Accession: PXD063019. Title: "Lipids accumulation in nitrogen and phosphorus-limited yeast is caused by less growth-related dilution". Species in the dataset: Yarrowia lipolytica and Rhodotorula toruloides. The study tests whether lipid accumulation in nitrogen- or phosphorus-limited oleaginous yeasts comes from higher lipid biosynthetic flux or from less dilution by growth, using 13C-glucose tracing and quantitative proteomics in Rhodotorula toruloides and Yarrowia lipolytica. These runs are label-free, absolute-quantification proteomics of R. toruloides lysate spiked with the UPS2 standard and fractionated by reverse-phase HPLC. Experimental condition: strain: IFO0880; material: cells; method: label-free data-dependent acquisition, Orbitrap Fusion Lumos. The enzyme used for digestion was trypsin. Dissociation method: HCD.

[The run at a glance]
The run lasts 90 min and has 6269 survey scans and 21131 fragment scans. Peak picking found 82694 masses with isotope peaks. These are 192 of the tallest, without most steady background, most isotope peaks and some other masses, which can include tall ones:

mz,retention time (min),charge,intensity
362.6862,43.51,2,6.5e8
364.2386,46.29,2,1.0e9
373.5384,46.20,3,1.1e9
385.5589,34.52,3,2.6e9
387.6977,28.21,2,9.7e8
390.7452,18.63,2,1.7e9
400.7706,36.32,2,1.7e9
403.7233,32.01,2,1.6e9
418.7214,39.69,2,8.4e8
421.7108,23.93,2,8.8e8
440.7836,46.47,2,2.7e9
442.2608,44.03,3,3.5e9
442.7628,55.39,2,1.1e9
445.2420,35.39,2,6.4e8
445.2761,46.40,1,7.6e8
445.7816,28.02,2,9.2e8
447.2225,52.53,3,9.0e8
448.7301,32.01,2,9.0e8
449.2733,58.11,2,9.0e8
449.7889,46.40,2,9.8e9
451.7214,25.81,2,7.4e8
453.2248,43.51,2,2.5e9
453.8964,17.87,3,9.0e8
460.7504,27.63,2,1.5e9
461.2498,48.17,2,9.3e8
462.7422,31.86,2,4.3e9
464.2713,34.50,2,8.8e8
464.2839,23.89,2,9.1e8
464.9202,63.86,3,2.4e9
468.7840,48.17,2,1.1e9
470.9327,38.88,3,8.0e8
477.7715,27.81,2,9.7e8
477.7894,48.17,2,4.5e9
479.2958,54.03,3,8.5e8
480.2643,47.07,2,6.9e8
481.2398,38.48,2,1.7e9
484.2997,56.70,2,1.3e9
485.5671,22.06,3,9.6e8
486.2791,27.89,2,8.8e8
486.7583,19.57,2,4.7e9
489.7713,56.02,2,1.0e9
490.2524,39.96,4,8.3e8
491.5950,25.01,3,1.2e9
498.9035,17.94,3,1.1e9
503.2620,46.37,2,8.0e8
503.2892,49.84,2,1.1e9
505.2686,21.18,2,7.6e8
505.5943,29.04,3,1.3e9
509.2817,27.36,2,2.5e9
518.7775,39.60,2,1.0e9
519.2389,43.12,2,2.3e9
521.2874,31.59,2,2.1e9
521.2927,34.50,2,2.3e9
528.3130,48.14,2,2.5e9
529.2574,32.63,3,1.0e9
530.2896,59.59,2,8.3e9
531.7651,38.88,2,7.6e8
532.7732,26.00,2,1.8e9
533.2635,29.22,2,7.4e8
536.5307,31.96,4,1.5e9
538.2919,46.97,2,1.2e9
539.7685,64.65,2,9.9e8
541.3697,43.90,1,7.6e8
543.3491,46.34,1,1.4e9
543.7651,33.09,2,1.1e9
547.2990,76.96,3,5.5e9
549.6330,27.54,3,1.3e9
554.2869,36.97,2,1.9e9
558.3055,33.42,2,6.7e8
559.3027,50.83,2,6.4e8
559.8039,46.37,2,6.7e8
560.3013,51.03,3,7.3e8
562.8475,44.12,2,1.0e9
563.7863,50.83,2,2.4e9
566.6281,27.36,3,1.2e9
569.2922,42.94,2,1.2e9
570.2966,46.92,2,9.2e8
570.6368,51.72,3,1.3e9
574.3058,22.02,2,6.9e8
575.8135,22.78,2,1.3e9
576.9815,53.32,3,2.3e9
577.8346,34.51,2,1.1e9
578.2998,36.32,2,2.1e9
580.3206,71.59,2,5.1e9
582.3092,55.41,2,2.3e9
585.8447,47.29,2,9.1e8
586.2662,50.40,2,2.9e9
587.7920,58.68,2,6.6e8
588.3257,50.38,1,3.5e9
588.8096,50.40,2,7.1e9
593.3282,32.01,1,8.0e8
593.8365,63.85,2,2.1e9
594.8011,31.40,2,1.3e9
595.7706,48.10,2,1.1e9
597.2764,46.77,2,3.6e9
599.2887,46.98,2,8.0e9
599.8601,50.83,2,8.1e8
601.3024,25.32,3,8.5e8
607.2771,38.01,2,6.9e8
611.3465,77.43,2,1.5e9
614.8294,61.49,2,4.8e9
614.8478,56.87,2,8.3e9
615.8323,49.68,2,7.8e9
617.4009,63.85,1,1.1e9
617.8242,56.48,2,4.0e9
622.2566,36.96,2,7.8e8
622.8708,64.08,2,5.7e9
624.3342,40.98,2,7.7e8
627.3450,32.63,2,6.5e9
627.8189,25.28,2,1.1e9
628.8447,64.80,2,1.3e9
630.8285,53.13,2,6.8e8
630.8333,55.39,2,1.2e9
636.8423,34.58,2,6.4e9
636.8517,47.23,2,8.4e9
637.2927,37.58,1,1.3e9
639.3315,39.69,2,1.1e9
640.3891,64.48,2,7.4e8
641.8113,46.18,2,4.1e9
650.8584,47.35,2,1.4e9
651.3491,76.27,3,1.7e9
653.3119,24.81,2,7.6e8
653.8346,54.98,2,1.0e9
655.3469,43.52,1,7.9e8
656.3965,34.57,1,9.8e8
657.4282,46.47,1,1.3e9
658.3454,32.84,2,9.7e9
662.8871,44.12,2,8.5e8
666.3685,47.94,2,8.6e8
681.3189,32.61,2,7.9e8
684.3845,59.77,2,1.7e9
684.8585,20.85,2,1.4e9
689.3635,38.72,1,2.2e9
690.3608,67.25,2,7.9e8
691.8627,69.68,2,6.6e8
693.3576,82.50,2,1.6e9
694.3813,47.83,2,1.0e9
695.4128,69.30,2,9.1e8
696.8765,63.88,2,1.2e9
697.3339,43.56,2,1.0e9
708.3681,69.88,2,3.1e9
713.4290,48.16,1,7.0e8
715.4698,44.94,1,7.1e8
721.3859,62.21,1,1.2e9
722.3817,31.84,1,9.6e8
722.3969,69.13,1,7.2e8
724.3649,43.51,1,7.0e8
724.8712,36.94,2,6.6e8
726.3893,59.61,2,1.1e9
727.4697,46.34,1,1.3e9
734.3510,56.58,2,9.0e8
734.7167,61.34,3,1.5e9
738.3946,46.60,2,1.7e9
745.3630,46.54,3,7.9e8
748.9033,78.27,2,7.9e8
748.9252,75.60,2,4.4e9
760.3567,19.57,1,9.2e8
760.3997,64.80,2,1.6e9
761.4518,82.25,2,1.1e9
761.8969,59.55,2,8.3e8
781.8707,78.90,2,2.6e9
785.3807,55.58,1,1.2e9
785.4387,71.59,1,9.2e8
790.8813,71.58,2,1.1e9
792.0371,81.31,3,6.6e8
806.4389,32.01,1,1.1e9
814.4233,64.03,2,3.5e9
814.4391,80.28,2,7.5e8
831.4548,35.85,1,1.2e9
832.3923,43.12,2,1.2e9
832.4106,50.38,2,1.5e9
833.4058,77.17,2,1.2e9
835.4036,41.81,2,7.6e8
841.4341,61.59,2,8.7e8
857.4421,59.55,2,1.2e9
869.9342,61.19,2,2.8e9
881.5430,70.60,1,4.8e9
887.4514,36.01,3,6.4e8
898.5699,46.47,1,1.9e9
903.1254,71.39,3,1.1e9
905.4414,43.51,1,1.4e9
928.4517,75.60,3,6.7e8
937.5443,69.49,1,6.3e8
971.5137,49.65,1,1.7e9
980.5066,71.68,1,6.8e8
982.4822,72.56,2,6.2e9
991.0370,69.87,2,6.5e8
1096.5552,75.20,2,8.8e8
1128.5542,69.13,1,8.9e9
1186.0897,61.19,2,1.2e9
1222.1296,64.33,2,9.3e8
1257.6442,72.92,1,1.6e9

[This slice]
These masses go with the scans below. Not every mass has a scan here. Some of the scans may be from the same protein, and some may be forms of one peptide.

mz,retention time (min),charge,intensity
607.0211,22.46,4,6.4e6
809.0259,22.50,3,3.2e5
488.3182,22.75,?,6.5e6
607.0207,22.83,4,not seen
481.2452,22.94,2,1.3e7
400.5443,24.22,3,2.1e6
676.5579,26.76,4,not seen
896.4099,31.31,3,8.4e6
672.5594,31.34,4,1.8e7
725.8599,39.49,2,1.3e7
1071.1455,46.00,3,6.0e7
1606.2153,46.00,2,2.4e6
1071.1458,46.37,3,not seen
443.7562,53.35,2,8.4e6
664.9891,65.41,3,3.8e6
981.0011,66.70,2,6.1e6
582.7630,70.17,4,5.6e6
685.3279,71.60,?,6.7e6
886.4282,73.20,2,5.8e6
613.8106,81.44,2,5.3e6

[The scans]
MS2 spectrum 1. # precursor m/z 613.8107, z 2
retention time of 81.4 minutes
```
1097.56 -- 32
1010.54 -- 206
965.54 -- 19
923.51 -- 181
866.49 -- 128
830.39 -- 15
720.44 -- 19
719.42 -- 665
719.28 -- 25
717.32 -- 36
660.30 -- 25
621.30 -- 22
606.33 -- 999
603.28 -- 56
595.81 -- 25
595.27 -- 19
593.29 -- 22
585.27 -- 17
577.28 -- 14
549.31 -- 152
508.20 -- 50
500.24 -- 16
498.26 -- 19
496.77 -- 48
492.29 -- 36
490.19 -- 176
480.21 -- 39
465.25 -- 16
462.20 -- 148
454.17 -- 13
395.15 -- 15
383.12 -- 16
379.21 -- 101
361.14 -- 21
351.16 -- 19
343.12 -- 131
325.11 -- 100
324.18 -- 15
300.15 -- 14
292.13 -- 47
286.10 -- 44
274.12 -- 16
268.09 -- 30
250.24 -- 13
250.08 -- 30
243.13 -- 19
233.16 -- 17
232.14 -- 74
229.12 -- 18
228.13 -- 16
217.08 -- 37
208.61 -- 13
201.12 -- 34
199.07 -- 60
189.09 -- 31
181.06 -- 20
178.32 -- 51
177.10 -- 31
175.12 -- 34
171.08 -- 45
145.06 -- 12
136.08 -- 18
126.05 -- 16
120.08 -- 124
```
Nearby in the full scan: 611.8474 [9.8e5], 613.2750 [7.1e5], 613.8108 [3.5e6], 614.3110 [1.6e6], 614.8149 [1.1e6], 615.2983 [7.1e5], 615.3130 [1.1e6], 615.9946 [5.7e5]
Annotation: 175.12 y1 +R, 232.14 y2 +G, 379.21 y3 +F, 492.29 y4 +L, 549.31 y5 +G, 606.33 y6 +G, 719.42 y7 +L, 866.49 y8 +F, 923.51 y9 +G, 1010.54 y10 +S, 1097.56 y11 +S, 217.08 b2 +ES, 361.14 b4 +SG, 508.20 b5 +F, 496.77 y10-H2O++, 199.07 b2-H2O, 286.10 b3-H2O, 343.12 b4-H2O, 490.19 b5-H2O, 603.28 b6-H2O, 660.30 b7-H2O, 717.32 b8-H2O, 189.09 a2, 145.06 int. SG, 274.12 int. SGF-H2O, 292.13 int. SGF, 120.08 immonium F
Top candidate: ESSGFLGGLFGR
P(correct): 0.99
Next best: none
From: BY PROTMAP: gi|472581993|gb|EMS19701.1| putative regulator of cell polarity [Rhodosporidium toruloides NP11] gi|647395042|emb|CDR36278.1| RHTO0S01e18140g1_1 [Rhodosporidium toruloides] (FGENESH: predicted gene_1.819, A0A0K3C7X9)

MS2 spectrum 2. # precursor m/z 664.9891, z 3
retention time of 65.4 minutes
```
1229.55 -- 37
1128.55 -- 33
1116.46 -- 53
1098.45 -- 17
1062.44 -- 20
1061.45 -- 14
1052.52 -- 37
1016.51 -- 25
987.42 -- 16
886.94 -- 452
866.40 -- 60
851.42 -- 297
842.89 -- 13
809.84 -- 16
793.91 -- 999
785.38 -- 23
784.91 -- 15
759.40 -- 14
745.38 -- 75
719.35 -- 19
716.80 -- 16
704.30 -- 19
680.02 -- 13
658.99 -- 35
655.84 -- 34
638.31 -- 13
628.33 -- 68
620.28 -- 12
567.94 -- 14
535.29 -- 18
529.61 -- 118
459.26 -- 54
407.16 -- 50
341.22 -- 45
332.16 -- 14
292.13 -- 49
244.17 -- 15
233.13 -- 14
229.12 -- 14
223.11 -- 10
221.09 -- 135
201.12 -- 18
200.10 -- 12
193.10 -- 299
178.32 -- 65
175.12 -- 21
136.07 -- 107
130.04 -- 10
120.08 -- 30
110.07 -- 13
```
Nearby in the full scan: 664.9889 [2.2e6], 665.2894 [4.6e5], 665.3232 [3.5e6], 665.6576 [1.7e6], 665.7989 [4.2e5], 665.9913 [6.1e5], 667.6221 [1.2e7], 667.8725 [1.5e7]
Annotation: 175.12 y1 +R, 459.26 y4 +AVN, 535.29 y9++, 628.33 y10++ +W, 745.38 y12++ +YA, 793.91 y13++ +P, 851.42 y14++ +D, 567.94 y14+++, 886.94 y15++ +A, 221.09 b2 +GY, 292.13 b3 +A, 407.16 b4 +D, 193.10 a2, 658.99 parent-H2O+++, 201.12 int. LD-CO, 229.12 int. LD, 332.16 int. PYA, 136.07 immonium Y
Top candidate: GYADPYAWERPLDAVNR
P(correct): 0.99
Next best: none
From: Uncharacterized protein (FGENESH: predicted gene_5.404, A0A0K3CDK7)

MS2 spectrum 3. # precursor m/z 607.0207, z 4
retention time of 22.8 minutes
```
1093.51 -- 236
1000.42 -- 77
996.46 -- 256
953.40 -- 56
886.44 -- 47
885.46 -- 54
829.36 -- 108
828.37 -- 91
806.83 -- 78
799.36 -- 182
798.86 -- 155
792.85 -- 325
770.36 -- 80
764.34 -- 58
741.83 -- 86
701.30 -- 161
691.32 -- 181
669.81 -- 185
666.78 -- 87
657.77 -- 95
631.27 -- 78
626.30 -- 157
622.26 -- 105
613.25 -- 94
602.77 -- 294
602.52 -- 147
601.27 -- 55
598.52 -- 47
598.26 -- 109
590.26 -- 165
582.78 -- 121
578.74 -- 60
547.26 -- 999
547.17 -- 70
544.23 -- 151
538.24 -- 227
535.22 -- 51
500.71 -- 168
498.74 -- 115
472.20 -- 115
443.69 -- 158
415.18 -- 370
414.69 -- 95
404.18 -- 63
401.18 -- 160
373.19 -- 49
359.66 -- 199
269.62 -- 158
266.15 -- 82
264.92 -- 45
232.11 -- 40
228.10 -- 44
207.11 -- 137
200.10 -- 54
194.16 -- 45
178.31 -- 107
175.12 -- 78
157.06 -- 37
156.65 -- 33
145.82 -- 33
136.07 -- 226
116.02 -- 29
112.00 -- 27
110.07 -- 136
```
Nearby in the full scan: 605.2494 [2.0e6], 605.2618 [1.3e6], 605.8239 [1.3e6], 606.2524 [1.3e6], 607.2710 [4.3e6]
Annotation: 175.12 y1 +R, 404.18 y4 +GGD, 590.26 y5 +W, 691.32 y6 +T, 828.37 y7 +H, 414.69 y7++, 996.46 y9 +PA, 498.74 y9++, 1093.51 y10 +P, 547.26 y10++, 582.78 y11++ +A, 626.30 y12++ +S, 669.81 y13++ +S, 741.83 y15++ +GS, 770.36 y16++ +G, 798.86 y17++ +G, 538.24 b4, 269.62 b4++, 701.30 b5 +Y, 829.36 b6 +Q, 415.18 b6++, 443.69 b7++ +G, 472.20 b8++ +G, 1000.42 b9 +G, 500.71 b9++, 544.23 b10++ +S, 631.27 b12++ +SS, 666.78 b13++ +A, 799.36 b16++ +PPA, 535.22 b10-H2O++, 578.74 b11-H2O++, 622.26 b12-H2O++, 657.77 b13-H2O++, 602.52 parent-H2O++++, 602.77 parent-NH3++++, 266.15 int. APP, 110.07 immonium H, 136.07 immonium Y
Top candidate: HREDYQGGGSSSAPPAHTWGGDR
P(correct): 0.99
Next best: none
From: Required for respiratory growth protein 9, mitochondrial (FGENESH: predicted gene_18.74, A0A0K3CS48)

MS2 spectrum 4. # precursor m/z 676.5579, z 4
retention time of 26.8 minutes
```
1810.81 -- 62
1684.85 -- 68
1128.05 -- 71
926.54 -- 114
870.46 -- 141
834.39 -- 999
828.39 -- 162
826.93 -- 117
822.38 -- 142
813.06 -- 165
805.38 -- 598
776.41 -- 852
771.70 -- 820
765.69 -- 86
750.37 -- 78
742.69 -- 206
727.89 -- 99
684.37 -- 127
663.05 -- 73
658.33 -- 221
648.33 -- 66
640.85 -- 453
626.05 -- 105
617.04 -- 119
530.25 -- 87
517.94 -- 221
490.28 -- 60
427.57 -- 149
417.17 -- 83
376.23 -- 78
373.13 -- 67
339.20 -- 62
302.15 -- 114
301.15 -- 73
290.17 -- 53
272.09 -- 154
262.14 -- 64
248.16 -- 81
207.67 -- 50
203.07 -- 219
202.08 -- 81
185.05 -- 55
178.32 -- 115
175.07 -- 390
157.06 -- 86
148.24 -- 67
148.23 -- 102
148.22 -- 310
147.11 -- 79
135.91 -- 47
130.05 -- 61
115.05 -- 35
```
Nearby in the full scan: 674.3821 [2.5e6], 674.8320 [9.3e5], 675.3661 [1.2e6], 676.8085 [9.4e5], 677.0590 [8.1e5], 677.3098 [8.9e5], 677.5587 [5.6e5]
Annotation: 147.11 y1 +K, 248.16 y2 +T, 926.54 y8, 640.85 y12++, 427.57 y12+++, 684.37 y13++ +S, 727.89 y14++ +S, 776.41 y15++ +P, 517.94 y15+++, 826.93 y16++ +T, 870.46 y17++ +S, 742.69 y21+++, 771.70 y22+++ +S, 805.38 y23+++ +T, 834.39 y24+++ +S, 626.05 y24++++, 203.07 b2 +DS, 490.28 y9-H2O++, 185.05 b2-H2O, 272.09 b3-H2O, 373.13 b4-H2O, 175.07 a2
Top candidate: DSSTSM[+15.9949]DSHSTPSSPGEASQRPPLTK
P(correct): 0.99
Next best: none
From: BY PROTMAP: gi|472581993|gb|EMS19701.1| putative regulator of cell polarity [Rhodosporidium toruloides NP11] gi|647395042|emb|CDR36278.1| RHTO0S01e18140g1_1 [Rhodosporidium toruloides] (FGENESH: predicted gene_1.819, A0A0K3C7X9)

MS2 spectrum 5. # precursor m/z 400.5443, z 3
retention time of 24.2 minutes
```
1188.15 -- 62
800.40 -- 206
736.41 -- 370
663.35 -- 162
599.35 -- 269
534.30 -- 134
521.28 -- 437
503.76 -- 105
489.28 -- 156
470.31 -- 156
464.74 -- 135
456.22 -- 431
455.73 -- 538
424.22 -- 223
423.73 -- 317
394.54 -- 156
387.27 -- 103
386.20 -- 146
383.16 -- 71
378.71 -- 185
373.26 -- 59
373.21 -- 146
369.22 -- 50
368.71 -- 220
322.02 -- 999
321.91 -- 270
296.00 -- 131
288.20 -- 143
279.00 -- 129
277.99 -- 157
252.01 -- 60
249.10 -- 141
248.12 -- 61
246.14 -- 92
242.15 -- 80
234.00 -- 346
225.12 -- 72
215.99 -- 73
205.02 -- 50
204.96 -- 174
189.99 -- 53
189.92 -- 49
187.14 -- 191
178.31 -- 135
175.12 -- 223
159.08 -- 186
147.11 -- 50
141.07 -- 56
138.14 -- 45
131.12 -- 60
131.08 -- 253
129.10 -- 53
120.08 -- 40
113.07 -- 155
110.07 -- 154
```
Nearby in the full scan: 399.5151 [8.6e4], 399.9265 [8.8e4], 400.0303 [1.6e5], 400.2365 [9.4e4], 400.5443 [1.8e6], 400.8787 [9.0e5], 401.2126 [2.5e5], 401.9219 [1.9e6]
Annotation: 175.12 y1 +R, 288.20 y2 +I, 387.27 y3 +V, 534.30 y4 +M[+15.9949], 663.35 y5 +E, 800.40 y6 +H, 464.74 y7++ +Q, 521.28 y8++ +L, 159.08 b2 +GT, 470.31 y4-CH4SO, 599.35 y5-CH4SO, 736.41 y6-CH4SO, 455.73 y7-H2O++, 456.22 y7-NH3++, 489.28 y8-CH4SO++, 141.07 b2-H2O, 131.08 a2, 394.54 parent-H2O+++, 110.07 immonium H
Top candidate: GTLQHEM[+15.9949]VIR
P(correct): 0.99
Next best: none
From: Clu domain-containing protein (FGENESH: predicted gene_2.689, A0A0K3C7H3)

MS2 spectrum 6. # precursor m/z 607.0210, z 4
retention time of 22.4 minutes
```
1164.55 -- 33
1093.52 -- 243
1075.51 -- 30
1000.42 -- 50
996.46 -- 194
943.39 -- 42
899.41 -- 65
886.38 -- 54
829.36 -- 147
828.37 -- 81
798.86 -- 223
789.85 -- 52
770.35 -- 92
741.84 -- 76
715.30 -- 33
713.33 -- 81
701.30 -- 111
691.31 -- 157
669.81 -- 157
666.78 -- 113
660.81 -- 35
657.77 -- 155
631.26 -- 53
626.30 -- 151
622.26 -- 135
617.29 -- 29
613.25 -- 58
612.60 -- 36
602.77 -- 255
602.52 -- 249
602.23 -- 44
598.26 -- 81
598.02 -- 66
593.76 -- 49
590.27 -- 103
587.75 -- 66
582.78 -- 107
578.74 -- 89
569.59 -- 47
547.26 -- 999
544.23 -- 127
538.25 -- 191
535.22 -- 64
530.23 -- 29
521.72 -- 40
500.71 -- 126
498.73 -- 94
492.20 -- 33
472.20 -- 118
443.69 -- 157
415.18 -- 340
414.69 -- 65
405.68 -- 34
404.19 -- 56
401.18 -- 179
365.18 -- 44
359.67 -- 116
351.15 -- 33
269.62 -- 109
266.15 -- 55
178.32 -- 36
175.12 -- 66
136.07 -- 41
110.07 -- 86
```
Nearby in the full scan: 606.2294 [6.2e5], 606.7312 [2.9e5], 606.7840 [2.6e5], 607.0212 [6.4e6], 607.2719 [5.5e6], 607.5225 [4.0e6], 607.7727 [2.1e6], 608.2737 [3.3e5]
Same precursor as scan 3 and at about the same time. Shared peaks include that scan's y10, y10++, y11++, y12++, y13++, y15++, y16++ and y17++.
Annotation: 175.12 y1 +R, 404.19 y4 +GGD, 590.27 y5 +W, 691.31 y6 +T, 828.37 y7 +H, 414.69 y7++, 899.41 y8 +A, 996.46 y9 +P, 498.73 y9++, 1093.52 y10 +P, 547.26 y10++, 365.18 y10+++, 1164.55 y11 +A, 582.78 y11++, 626.30 y12++ +S, 669.81 y13++ +S, 713.33 y14++ +S, 741.84 y15++ +G, 770.35 y16++ +G, 798.86 y17++ +G, 269.62 b4++, 701.30 b5 +Y, 351.15 b5++, 829.36 b6 +Q, 415.18 b6++, 886.38 b7 +G, 443.69 b7++, 943.39 b8 +G, 472.20 b8++, 1000.42 b9 +G, 500.71 b9++, 544.23 b10++ +S, 587.75 b11++ +S, 631.26 b12++ +S, 666.78 b13++ +A, 715.30 b14++ +P, 612.60 b18+++, 405.68 y7-H2O++, 1075.51 y10-H2O, 617.29 y12-H2O++, 660.81 y13-H2O++, 789.85 y17-H2O++, 492.20 b9-NH3++, 535.22 b10-H2O++, 578.74 b11-H2O++, 622.26 b12-H2O++, 657.77 b13-H2O++, 602.52 parent-H2O++++, 602.77 parent-NH3++++, 266.15 int. APP, 110.07 immonium H, 136.07 immonium Y
Top candidate: HREDYQGGGSSSAPPAHTWGGDR
P(correct): 0.99
Next best: none
From: Required for respiratory growth protein 9, mitochondrial (FGENESH: predicted gene_18.74, A0A0K3CS48)

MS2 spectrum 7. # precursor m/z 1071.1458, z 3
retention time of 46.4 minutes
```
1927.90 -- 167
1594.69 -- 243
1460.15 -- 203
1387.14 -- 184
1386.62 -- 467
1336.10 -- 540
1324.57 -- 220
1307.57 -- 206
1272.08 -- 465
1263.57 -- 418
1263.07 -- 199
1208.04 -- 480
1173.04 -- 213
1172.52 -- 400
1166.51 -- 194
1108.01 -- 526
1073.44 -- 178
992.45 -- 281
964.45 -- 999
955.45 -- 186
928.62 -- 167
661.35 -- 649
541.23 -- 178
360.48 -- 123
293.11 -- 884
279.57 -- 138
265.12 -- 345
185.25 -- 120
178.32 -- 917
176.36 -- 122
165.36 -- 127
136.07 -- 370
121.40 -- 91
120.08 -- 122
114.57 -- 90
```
Annotation: 661.35 y7, 992.45 y10 +DSE, 1166.51 y12 +SS, 1324.57 y14 +SA, 1927.90 y20, 964.45 y20++, 1108.01 y23++ +SAE, 1172.52 y24++ +E, 1208.04 y25++ +A, 1272.08 y26++ +Q, 1336.10 y28++ +GA, 1386.62 y29++ +T, 1460.15 y30++ +F, 293.11 b2 +YE, 541.23 b4 +FT, 1307.57 y14-NH3, 955.45 y20-H2O++, 1263.07 y26-H2O++, 1263.57 y26-NH3++, 265.12 a2, 120.08 immonium F, 136.07 immonium Y
Top candidate: YEFTGAQAESAEPHVNGVSASSDSEPAASTSK
P(correct): 0.90
Next best: none
From: Clu domain-containing protein (FGENESH: predicted gene_2.689, A0A0K3C7H3)

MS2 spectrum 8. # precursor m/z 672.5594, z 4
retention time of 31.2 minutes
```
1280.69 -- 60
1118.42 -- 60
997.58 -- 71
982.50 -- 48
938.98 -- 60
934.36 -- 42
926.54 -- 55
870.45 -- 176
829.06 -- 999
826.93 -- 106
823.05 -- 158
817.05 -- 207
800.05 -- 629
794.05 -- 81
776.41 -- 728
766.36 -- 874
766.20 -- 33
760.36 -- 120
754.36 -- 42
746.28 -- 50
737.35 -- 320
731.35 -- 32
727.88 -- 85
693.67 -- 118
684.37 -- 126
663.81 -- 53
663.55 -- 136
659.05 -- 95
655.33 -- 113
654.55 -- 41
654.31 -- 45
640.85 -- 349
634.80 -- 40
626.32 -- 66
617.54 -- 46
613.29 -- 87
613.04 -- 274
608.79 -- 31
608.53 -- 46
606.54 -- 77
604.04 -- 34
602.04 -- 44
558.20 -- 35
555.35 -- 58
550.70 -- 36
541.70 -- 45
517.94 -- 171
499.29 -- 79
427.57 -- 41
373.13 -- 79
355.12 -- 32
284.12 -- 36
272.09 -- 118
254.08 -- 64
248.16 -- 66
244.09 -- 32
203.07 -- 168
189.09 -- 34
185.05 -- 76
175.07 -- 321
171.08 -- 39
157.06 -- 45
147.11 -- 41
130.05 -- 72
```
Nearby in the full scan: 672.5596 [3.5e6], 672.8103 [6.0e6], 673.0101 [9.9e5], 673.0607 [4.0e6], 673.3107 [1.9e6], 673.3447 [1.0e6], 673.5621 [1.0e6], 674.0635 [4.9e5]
Against scan 4, this peptide measures about 15.99 Da lighter. Shared peaks include that scan's y12++, y12+++, y13++, y14++, y15++, y15+++, y16++ and y17++. Shifted by that mass, divided by the ion's charge: scan 4's y21+++ to 737.35, y22+++ to 766.36, y23+++ to 800.05, y24+++ to 829.06.
Annotation: 147.11 y1 +K, 248.16 y2 +T, 555.35 y5 +PPL, 926.54 y8 +SQR, 997.58 y9 +A, 499.29 y9++, 1280.69 y12 +PGE, 640.85 y12++, 427.57 y12+++, 684.37 y13++ +S, 727.88 y14++ +S, 776.41 y15++ +P, 517.94 y15+++, 826.93 y16++ +T, 870.45 y17++ +S, 938.98 y18++ +H, 626.32 y18+++, 982.50 y19++ +S, 655.33 y19+++, 693.67 y20+++ +D, 737.35 y21+++ +M, 766.36 y22+++ +S, 800.05 y23+++ +T, 829.06 y24+++ +S, 203.07 b2 +DS, 185.05 b2-H2O, 272.09 b3-H2O, 373.13 b4-H2O, 175.07 a2, 171.08 int. ST-H2O, 189.09 int. ST, 284.12 int. PGE
Top candidate: DSSTSMDSHSTPSSPGEASQRPPLTK
P(correct): 0.99
Next best: none
From: BY PROTMAP: gi|472581993|gb|EMS19701.1| putative regulator of cell polarity [Rhodosporidium toruloides NP11] gi|647395042|emb|CDR36278.1| RHTO0S01e18140g1_1 [Rhodosporidium toruloides] (FGENESH: predicted gene_1.819, A0A0K3C7X9)

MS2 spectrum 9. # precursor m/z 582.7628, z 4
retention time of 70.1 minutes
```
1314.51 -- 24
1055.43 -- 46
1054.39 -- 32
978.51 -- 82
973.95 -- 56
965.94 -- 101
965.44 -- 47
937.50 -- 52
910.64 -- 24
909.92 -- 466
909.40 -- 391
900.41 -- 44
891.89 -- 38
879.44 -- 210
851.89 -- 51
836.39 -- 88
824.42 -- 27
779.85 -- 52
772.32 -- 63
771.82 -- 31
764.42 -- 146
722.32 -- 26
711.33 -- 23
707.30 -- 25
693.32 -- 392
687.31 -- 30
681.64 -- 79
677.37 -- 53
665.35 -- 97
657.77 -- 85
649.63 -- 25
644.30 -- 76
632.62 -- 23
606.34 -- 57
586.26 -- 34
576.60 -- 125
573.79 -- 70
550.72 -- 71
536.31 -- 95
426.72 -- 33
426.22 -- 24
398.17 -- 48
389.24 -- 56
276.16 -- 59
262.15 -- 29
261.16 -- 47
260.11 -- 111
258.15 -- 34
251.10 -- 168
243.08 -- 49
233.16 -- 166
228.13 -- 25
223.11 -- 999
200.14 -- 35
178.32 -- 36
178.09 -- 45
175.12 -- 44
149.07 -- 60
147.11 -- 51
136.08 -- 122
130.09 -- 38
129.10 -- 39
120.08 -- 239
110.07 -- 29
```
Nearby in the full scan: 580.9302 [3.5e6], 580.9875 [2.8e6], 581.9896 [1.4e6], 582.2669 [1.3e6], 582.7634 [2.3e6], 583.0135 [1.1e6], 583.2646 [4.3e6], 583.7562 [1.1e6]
Annotation: 147.11 y1 +K, 276.16 y2 +E, 389.24 y3 +L, 536.31 y4 +F, 665.35 y5 +E, 764.42 y6 +V, 879.44 y7 +D, 978.51 y8 +V, 851.89 y14++, 909.40 y15++ +D, 965.94 y16++ +I, 644.30 y16+++, 693.32 y17+++ +F, 251.10 b2 +SY, 398.17 b3 +F, 129.10 y1-H2O, 130.09 y1-NH3, 258.15 y2-H2O, 223.11 a2, 233.16 int. FI-CO, 261.16 int. FI, 120.08 immonium F, 136.08 immonium Y
Top candidate: SYFIDCSRM[+15.9949]QCVDVEFLEK
P(correct): 0.99
Next best: none
From: Clu domain-containing protein (FGENESH: predicted gene_2.689, A0A0K3C7H3)

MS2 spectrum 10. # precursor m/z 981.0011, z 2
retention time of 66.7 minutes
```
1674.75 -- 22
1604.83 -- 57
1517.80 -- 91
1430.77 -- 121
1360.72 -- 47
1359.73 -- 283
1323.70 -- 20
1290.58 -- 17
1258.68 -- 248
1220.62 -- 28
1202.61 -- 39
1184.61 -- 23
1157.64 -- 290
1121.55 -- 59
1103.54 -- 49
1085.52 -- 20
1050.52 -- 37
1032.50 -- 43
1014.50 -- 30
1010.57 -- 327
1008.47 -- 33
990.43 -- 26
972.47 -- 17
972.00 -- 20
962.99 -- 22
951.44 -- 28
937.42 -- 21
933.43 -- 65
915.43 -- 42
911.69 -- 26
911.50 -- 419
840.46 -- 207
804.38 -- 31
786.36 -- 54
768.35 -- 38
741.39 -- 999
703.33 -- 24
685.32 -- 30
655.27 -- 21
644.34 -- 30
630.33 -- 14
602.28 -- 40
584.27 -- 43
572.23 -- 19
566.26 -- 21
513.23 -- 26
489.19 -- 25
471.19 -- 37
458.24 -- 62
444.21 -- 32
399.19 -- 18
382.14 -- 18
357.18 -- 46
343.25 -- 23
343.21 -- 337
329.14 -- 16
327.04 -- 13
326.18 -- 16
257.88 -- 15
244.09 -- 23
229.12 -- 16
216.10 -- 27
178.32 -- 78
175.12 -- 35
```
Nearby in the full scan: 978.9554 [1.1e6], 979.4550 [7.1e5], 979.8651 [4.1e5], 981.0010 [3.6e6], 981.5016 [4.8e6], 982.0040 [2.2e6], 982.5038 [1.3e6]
Annotation: 175.12 y1 +R, 343.21 y3 +PA, 458.24 y4 +D, 644.34 y6 +SV, 741.39 y7 +P, 840.46 y8 +V, 911.50 y9 +A, 1010.57 y10 +V, 1157.64 y11 +F, 1258.68 y12 +T, 1359.73 y13 +T, 1430.77 y14 +A, 1517.80 y15 +S, 1604.83 y16 +S, 229.12 b2 +ID, 357.18 b3 +Q, 444.21 b4 +S, 602.28 b6 +SA, 703.33 b7 +T, 804.38 b8 +T, 951.44 b9 +F, 1050.52 b10 +V, 1121.55 b11 +A, 1220.62 b12 +V, 326.18 y3-NH3, 513.23 b5-H2O, 584.27 b6-H2O, 685.32 b7-H2O, 786.36 b8-H2O, 933.43 b9-H2O, 1032.50 b10-H2O, 1103.54 b11-H2O, 1202.61 b12-H2O, 972.00 parent-H2O++, 216.10 int. QS, 244.09 int. DQ, 399.19 int. PSVD
Top candidate: IDQSSATTFVAVPSVDPAR
P(correct): 0.99
Next best: none
From: Uncharacterized protein (AAT19DRAFT_10948, A0A2S9ZYJ2)

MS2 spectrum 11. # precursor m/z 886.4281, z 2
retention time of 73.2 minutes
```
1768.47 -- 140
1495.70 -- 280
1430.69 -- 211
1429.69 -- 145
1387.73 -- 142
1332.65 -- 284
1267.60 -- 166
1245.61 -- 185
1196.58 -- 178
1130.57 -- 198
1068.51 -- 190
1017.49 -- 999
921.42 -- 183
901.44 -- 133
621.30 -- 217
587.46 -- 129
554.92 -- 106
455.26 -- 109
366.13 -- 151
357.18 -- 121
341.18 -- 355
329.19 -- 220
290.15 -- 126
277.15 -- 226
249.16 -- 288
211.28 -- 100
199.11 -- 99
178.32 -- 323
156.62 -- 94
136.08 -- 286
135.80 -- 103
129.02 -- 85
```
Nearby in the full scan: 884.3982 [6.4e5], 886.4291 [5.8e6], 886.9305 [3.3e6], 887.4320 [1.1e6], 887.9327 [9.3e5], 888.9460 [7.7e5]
Annotation: 329.19 y3 +PGR, 621.30 y5 +YE, 1017.49 y9, 1130.57 y10 +L, 1245.61 y11 +D, 1332.65 y12 +S, 1495.70 y13 +Y, 277.15 b2 +YI, 249.16 a2, 136.08 immonium Y
Top candidate: YIYSDLPDALYEPGR
P(correct): 0.99
Next best: none
From: Uncharacterized protein (AAT19DRAFT_10948, A0A2S9ZYJ2)

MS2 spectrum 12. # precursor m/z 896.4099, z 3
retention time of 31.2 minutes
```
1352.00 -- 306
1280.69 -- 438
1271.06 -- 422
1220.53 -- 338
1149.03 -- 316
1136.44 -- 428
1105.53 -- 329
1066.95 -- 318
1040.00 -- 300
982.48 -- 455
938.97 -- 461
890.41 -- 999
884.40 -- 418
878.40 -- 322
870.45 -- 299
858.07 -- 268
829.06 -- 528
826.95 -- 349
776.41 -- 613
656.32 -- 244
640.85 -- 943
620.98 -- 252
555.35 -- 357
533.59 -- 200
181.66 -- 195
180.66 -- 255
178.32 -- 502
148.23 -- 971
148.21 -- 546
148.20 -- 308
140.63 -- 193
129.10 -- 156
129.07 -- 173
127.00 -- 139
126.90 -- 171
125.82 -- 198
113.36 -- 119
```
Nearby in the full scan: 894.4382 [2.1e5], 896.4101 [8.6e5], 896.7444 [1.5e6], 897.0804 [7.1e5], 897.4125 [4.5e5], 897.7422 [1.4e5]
Same neutral mass as scan 8, at another charge and at about the same time. Shared peaks include scan 8's y12, y12++, y15++, y16++, y17++, y18++, y19++ and y24+++.
Annotation: 555.35 y5, 1280.69 y12, 640.85 y12++, 776.41 y15++ +PSS, 826.95 y16++ +T, 870.45 y17++ +S, 938.97 y18++ +H, 982.48 y19++ +S, 1040.00 y20++ +D, 1105.53 y21++ +M, 1149.03 y22++ +S, 829.06 y24+++ +ST, 858.07 y25+++ +S, 1136.44 b11, 1066.95 b21++, 1220.53 b24++ +PPL, 1271.06 b25++ +T, 890.41 parent-H2O+++
Top candidate: DSSTSMDSHSTPSSPGEASQRPPLTK
P(correct): 0.90
Next best: none
From: BY PROTMAP: gi|472581993|gb|EMS19701.1| putative regulator of cell polarity [Rhodosporidium toruloides NP11] gi|647395042|emb|CDR36278.1| RHTO0S01e18140g1_1 [Rhodosporidium toruloides] (FGENESH: predicted gene_1.819, A0A0K3C7X9)

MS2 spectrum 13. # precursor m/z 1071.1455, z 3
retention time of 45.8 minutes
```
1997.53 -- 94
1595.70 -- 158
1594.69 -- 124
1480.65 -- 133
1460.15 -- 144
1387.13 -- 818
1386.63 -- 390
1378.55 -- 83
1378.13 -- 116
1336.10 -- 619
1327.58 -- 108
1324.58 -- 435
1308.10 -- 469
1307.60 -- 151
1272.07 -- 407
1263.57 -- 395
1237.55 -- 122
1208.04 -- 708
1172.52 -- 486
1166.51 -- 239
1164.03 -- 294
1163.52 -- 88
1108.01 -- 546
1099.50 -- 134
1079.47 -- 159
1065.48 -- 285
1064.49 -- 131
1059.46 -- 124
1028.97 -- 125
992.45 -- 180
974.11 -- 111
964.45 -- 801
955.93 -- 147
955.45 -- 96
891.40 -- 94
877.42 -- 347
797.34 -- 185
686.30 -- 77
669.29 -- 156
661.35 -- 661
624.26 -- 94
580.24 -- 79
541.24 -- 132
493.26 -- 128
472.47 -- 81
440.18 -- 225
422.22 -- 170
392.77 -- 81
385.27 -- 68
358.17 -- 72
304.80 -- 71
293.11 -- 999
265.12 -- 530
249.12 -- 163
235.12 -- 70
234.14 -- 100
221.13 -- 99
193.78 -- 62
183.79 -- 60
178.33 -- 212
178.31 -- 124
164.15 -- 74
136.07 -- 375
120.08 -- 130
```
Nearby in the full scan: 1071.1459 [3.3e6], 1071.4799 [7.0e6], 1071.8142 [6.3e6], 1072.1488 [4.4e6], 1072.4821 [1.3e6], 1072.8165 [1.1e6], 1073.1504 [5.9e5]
Same precursor as scan 7. Shared peaks include scan 7's y20++, y23++, y24++, y25++, y26++, y28++, y29++ and y30++.
Annotation: 234.14 y2 +SK, 422.22 y4 +ST, 493.26 y5 +A, 661.35 y7 +PA, 877.42 y9 +SE, 992.45 y10 +D, 1166.51 y12 +SS, 1237.55 y13 +A, 1324.58 y14 +S, 964.45 y20++, 1028.97 y21++ +E, 1064.49 y22++ +A, 1108.01 y23++ +S, 1172.52 y24++ +E, 1208.04 y25++ +A, 1272.07 y26++ +Q, 1307.60 y27++ +A, 1336.10 y28++ +G, 1386.63 y29++ +T, 1460.15 y30++ +F, 293.11 b2 +YE, 440.18 b3 +F, 669.29 b6 +TGA, 797.34 b7 +Q, 955.45 y20-H2O++, 955.93 y20-NH3++, 1163.52 y24-H2O++, 1263.57 y26-NH3++, 1327.58 y28-NH3++, 1378.13 y29-NH3++, 580.24 b5-H2O, 265.12 a2, 221.13 int. FT-CO, 235.12 int. PH, 249.12 int. FT, 358.17 int. TGAQ, 120.08 immonium F, 136.07 immonium Y, 1387.13 y29++ 13C
Top candidate: YEFTGAQAESAEPHVNGVSASSDSEPAASTSK
P(correct): 0.99
Next best: none
From: Clu domain-containing protein (FGENESH: predicted gene_2.689, A0A0K3C7H3)

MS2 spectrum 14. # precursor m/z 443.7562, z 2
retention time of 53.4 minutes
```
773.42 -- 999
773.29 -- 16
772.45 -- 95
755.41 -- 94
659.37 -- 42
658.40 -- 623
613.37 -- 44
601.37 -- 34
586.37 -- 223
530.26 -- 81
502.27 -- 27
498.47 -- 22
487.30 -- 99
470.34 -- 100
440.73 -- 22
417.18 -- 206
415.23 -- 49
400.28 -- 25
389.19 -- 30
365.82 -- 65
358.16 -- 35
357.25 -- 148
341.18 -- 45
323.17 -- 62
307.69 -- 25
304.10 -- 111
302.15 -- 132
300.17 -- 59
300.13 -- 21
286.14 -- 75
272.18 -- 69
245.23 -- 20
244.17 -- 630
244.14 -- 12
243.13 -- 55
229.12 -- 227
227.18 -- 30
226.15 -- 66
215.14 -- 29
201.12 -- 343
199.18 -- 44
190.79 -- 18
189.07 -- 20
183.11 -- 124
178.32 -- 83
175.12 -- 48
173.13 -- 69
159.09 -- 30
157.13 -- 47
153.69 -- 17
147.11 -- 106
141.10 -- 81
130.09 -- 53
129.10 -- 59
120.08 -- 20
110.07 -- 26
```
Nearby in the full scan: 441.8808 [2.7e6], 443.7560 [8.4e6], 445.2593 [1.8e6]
Annotation: 147.11 y1 +K, 244.17 y2 +P, 357.25 y3 +L, 470.34 y4 +I, 601.37 y5 +M, 658.40 y6 +G, 773.42 y7 +D, 229.12 b2 +ID, 286.14 b3 +G, 417.18 b4 +M, 530.26 b5 +I, 129.10 y1-H2O, 130.09 y1-NH3, 226.15 y2-H2O, 755.41 y7-H2O, 201.12 a2, 189.07 int. GM, 199.18 int. IL-CO, 227.18 int. IL, 302.15 int. GMI, 304.10 int. DGM
Top candidate: IDGMILPK
P(correct): 0.99
Next best: none
From: Pyruvate/Phosphoenolpyruvate kinase-like domain-containing protein (AAT19DRAFT_9822, A0A2T0A116)

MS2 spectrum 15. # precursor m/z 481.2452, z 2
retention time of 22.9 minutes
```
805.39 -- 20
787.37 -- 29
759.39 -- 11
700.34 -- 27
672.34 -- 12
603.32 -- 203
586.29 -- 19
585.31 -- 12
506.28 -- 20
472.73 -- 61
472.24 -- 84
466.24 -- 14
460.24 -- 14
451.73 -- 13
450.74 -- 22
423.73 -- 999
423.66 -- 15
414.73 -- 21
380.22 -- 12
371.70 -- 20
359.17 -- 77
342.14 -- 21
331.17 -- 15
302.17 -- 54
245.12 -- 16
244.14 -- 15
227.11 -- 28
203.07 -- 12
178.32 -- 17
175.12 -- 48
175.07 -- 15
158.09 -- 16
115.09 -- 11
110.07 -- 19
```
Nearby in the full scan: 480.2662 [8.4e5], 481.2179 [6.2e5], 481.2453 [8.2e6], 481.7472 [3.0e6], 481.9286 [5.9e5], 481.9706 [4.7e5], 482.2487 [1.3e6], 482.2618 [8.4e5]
Annotation: 175.12 y1 +R, 506.28 y4 +PFS, 603.32 y5 +P, 302.17 y5++, 380.22 y6++ +R, 423.73 y7++ +S, 203.07 b2 +DS, 359.17 b3 +R, 700.34 b6 +PPF, 787.37 b7 +S, 158.09 y1-NH3, 244.14 y2-H2O, 245.12 y2-NH3, 585.31 y5-H2O, 586.29 y5-NH3, 371.70 y6-NH3++, 414.73 y7-H2O++, 342.14 b3-NH3, 175.07 a2, 331.17 a3, 472.24 parent-H2O++, 472.73 parent-NH3++
Top candidate: DSRPPFSR
P(correct): 0.95
Next best: none
From: Required for respiratory growth protein 9, mitochondrial (FGENESH: predicted gene_18.74, A0A0K3CS48)

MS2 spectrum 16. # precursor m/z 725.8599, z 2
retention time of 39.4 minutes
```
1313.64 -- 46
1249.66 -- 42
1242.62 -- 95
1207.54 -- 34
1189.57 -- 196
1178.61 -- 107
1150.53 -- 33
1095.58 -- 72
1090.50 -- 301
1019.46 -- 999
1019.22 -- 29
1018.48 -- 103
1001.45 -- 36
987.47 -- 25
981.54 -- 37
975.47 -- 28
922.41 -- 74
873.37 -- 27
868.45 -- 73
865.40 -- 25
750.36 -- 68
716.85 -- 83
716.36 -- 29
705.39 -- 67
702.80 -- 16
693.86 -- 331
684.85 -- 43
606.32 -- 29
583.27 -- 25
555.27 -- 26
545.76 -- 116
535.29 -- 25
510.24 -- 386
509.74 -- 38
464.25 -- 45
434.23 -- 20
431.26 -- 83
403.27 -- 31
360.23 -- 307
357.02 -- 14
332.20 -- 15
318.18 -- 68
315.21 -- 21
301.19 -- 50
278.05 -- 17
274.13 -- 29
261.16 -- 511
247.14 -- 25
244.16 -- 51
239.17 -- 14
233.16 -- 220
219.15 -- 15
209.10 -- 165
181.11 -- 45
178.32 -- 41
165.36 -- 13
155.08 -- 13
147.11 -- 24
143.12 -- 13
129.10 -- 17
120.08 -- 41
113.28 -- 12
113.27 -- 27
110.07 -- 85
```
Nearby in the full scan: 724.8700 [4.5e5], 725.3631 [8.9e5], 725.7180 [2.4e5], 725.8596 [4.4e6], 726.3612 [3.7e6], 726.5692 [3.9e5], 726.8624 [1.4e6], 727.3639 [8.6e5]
Annotation: 147.11 y1 +K, 244.16 y2 +P, 301.19 y3 +G, 464.25 y4 +Y, 535.29 y5 +A, 606.32 y6 +A, 705.39 y7 +V, 868.45 y8 +Y, 981.54 y9 +L, 1095.58 y10 +N, 1242.62 y11 +M[+15.9949], 1313.64 y12 +A, 209.10 b2 +HA, 583.27 b5 +M[+15.9949]NL, 987.47 b9, 1150.53 b10 +Y, 1207.54 b11 +G, 129.10 y1-H2O, 1178.61 y11-CH4SO, 1249.66 y12-CH4SO, 181.11 a2, 555.27 a5, 693.86 parent-CH4SO++, 716.85 parent-H2O++, 110.07 immonium H
Top candidate: HAM[+15.9949]NLYVAAYGPK
P(correct): 0.99
Next best: none
From: Clu domain-containing protein (FGENESH: predicted gene_2.689, A0A0K3C7H3)

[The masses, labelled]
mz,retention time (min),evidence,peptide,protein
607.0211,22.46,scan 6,HREDYQGGGSSSAPPAHTWGGDR,"Required for respiratory growth protein 9, mitochondrial (A0A0K3CS48)"
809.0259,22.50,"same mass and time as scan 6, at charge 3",HREDYQGGGSSSAPPAHTWGGDR,"Required for respiratory growth protein 9, mitochondrial (A0A0K3CS48)"
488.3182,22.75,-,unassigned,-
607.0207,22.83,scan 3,HREDYQGGGSSSAPPAHTWGGDR,"Required for respiratory growth protein 9, mitochondrial (A0A0K3CS48)"
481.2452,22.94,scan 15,DSRPPFSR,"Required for respiratory growth protein 9, mitochondrial (A0A0K3CS48)"
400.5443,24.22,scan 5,GTLQHEM[+15.9949]VIR,Clu domain-containing protein (A0A0K3C7H3)
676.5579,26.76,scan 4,DSSTSM[+15.9949]DSHSTPSSPGEASQRPPLTK,BY PROTMAP: gi|472581993|gb|EMS19701.1| putative regulator of cell polarity [Rhodosporidium toruloides NP11] gi|647395042|emb|CDR36278.1| RHTO0S01e18140g1_1 [Rhodosporidium toruloides] (A0A0K3C7X9)
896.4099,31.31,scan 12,DSSTSMDSHSTPSSPGEASQRPPLTK,BY PROTMAP: gi|472581993|gb|EMS19701.1| putative regulator of cell polarity [Rhodosporidium toruloides NP11] gi|647395042|emb|CDR36278.1| RHTO0S01e18140g1_1 [Rhodosporidium toruloides] (A0A0K3C7X9)
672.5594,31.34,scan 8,DSSTSMDSHSTPSSPGEASQRPPLTK,BY PROTMAP: gi|472581993|gb|EMS19701.1| putative regulator of cell polarity [Rhodosporidium toruloides NP11] gi|647395042|emb|CDR36278.1| RHTO0S01e18140g1_1 [Rhodosporidium toruloides] (A0A0K3C7X9)
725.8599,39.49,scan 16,HAM[+15.9949]NLYVAAYGPK,Clu domain-containing protein (A0A0K3C7H3)
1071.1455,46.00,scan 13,YEFTGAQAESAEPHVNGVSASSDSEPAASTSK,Clu domain-containing protein (A0A0K3C7H3)
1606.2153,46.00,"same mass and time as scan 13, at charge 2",YEFTGAQAESAEPHVNGVSASSDSEPAASTSK,Clu domain-containing protein (A0A0K3C7H3)
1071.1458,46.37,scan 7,YEFTGAQAESAEPHVNGVSASSDSEPAASTSK,Clu domain-containing protein (A0A0K3C7H3)
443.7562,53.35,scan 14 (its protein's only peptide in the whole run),IDGMILPK,Pyruvate/Phosphoenolpyruvate kinase-like domain-containing protein (A0A2T0A116) (rests on one peptide)
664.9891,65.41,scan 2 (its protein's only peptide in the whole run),GYADPYAWERPLDAVNR,Uncharacterized protein (A0A0K3CDK7) (rests on one peptide)
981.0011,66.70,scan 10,IDQSSATTFVAVPSVDPAR,Uncharacterized protein (A0A2S9ZYJ2)
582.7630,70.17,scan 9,SYFIDCSRM[+15.9949]QCVDVEFLEK,Clu domain-containing protein (A0A0K3C7H3)
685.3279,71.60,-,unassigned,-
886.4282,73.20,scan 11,YIYSDLPDALYEPGR,Uncharacterized protein (A0A2S9ZYJ2)
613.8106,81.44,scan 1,ESSGFLGGLFGR,BY PROTMAP: gi|472581993|gb|EMS19701.1| putative regulator of cell polarity [Rhodosporidium toruloides NP11] gi|647395042|emb|CDR36278.1| RHTO0S01e18140g1_1 [Rhodosporidium toruloides] (A0A0K3C7X9)

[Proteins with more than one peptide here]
- Scans 1, 4, 8 and 12: 2 peptides of BY PROTMAP: gi|472581993|gb|EMS19701.1| putative regulator of cell polarity [Rhodosporidium toruloides NP11] gi|647395042|emb|CDR36278.1| RHTO0S01e18140g1_1 [Rhodosporidium toruloides] (FGENESH: predicted gene_1.819, A0A0K3C7X9). These scans cover residues 689-700 and 809-834 of its 1088 residues.
- Scans 3, 6 and 15: 2 peptides of Required for respiratory growth protein 9, mitochondrial (FGENESH: predicted gene_18.74, A0A0K3CS48). These scans cover residues 353-375 and 449-456 of its 514 residues.
- Scans 5, 7, 9, 13 and 16: 4 peptides of Clu domain-containing protein (FGENESH: predicted gene_2.689, A0A0K3C7H3). These scans cover residues 741-759, 968-977, 1087-1118 and 1323-1335 of its 1531 residues.
- Scans 10 and 11: 2 peptides of Uncharacterized protein (AAT19DRAFT_10948, A0A2S9ZYJ2). These scans cover residues 153-167 and 420-438 of its 525 residues.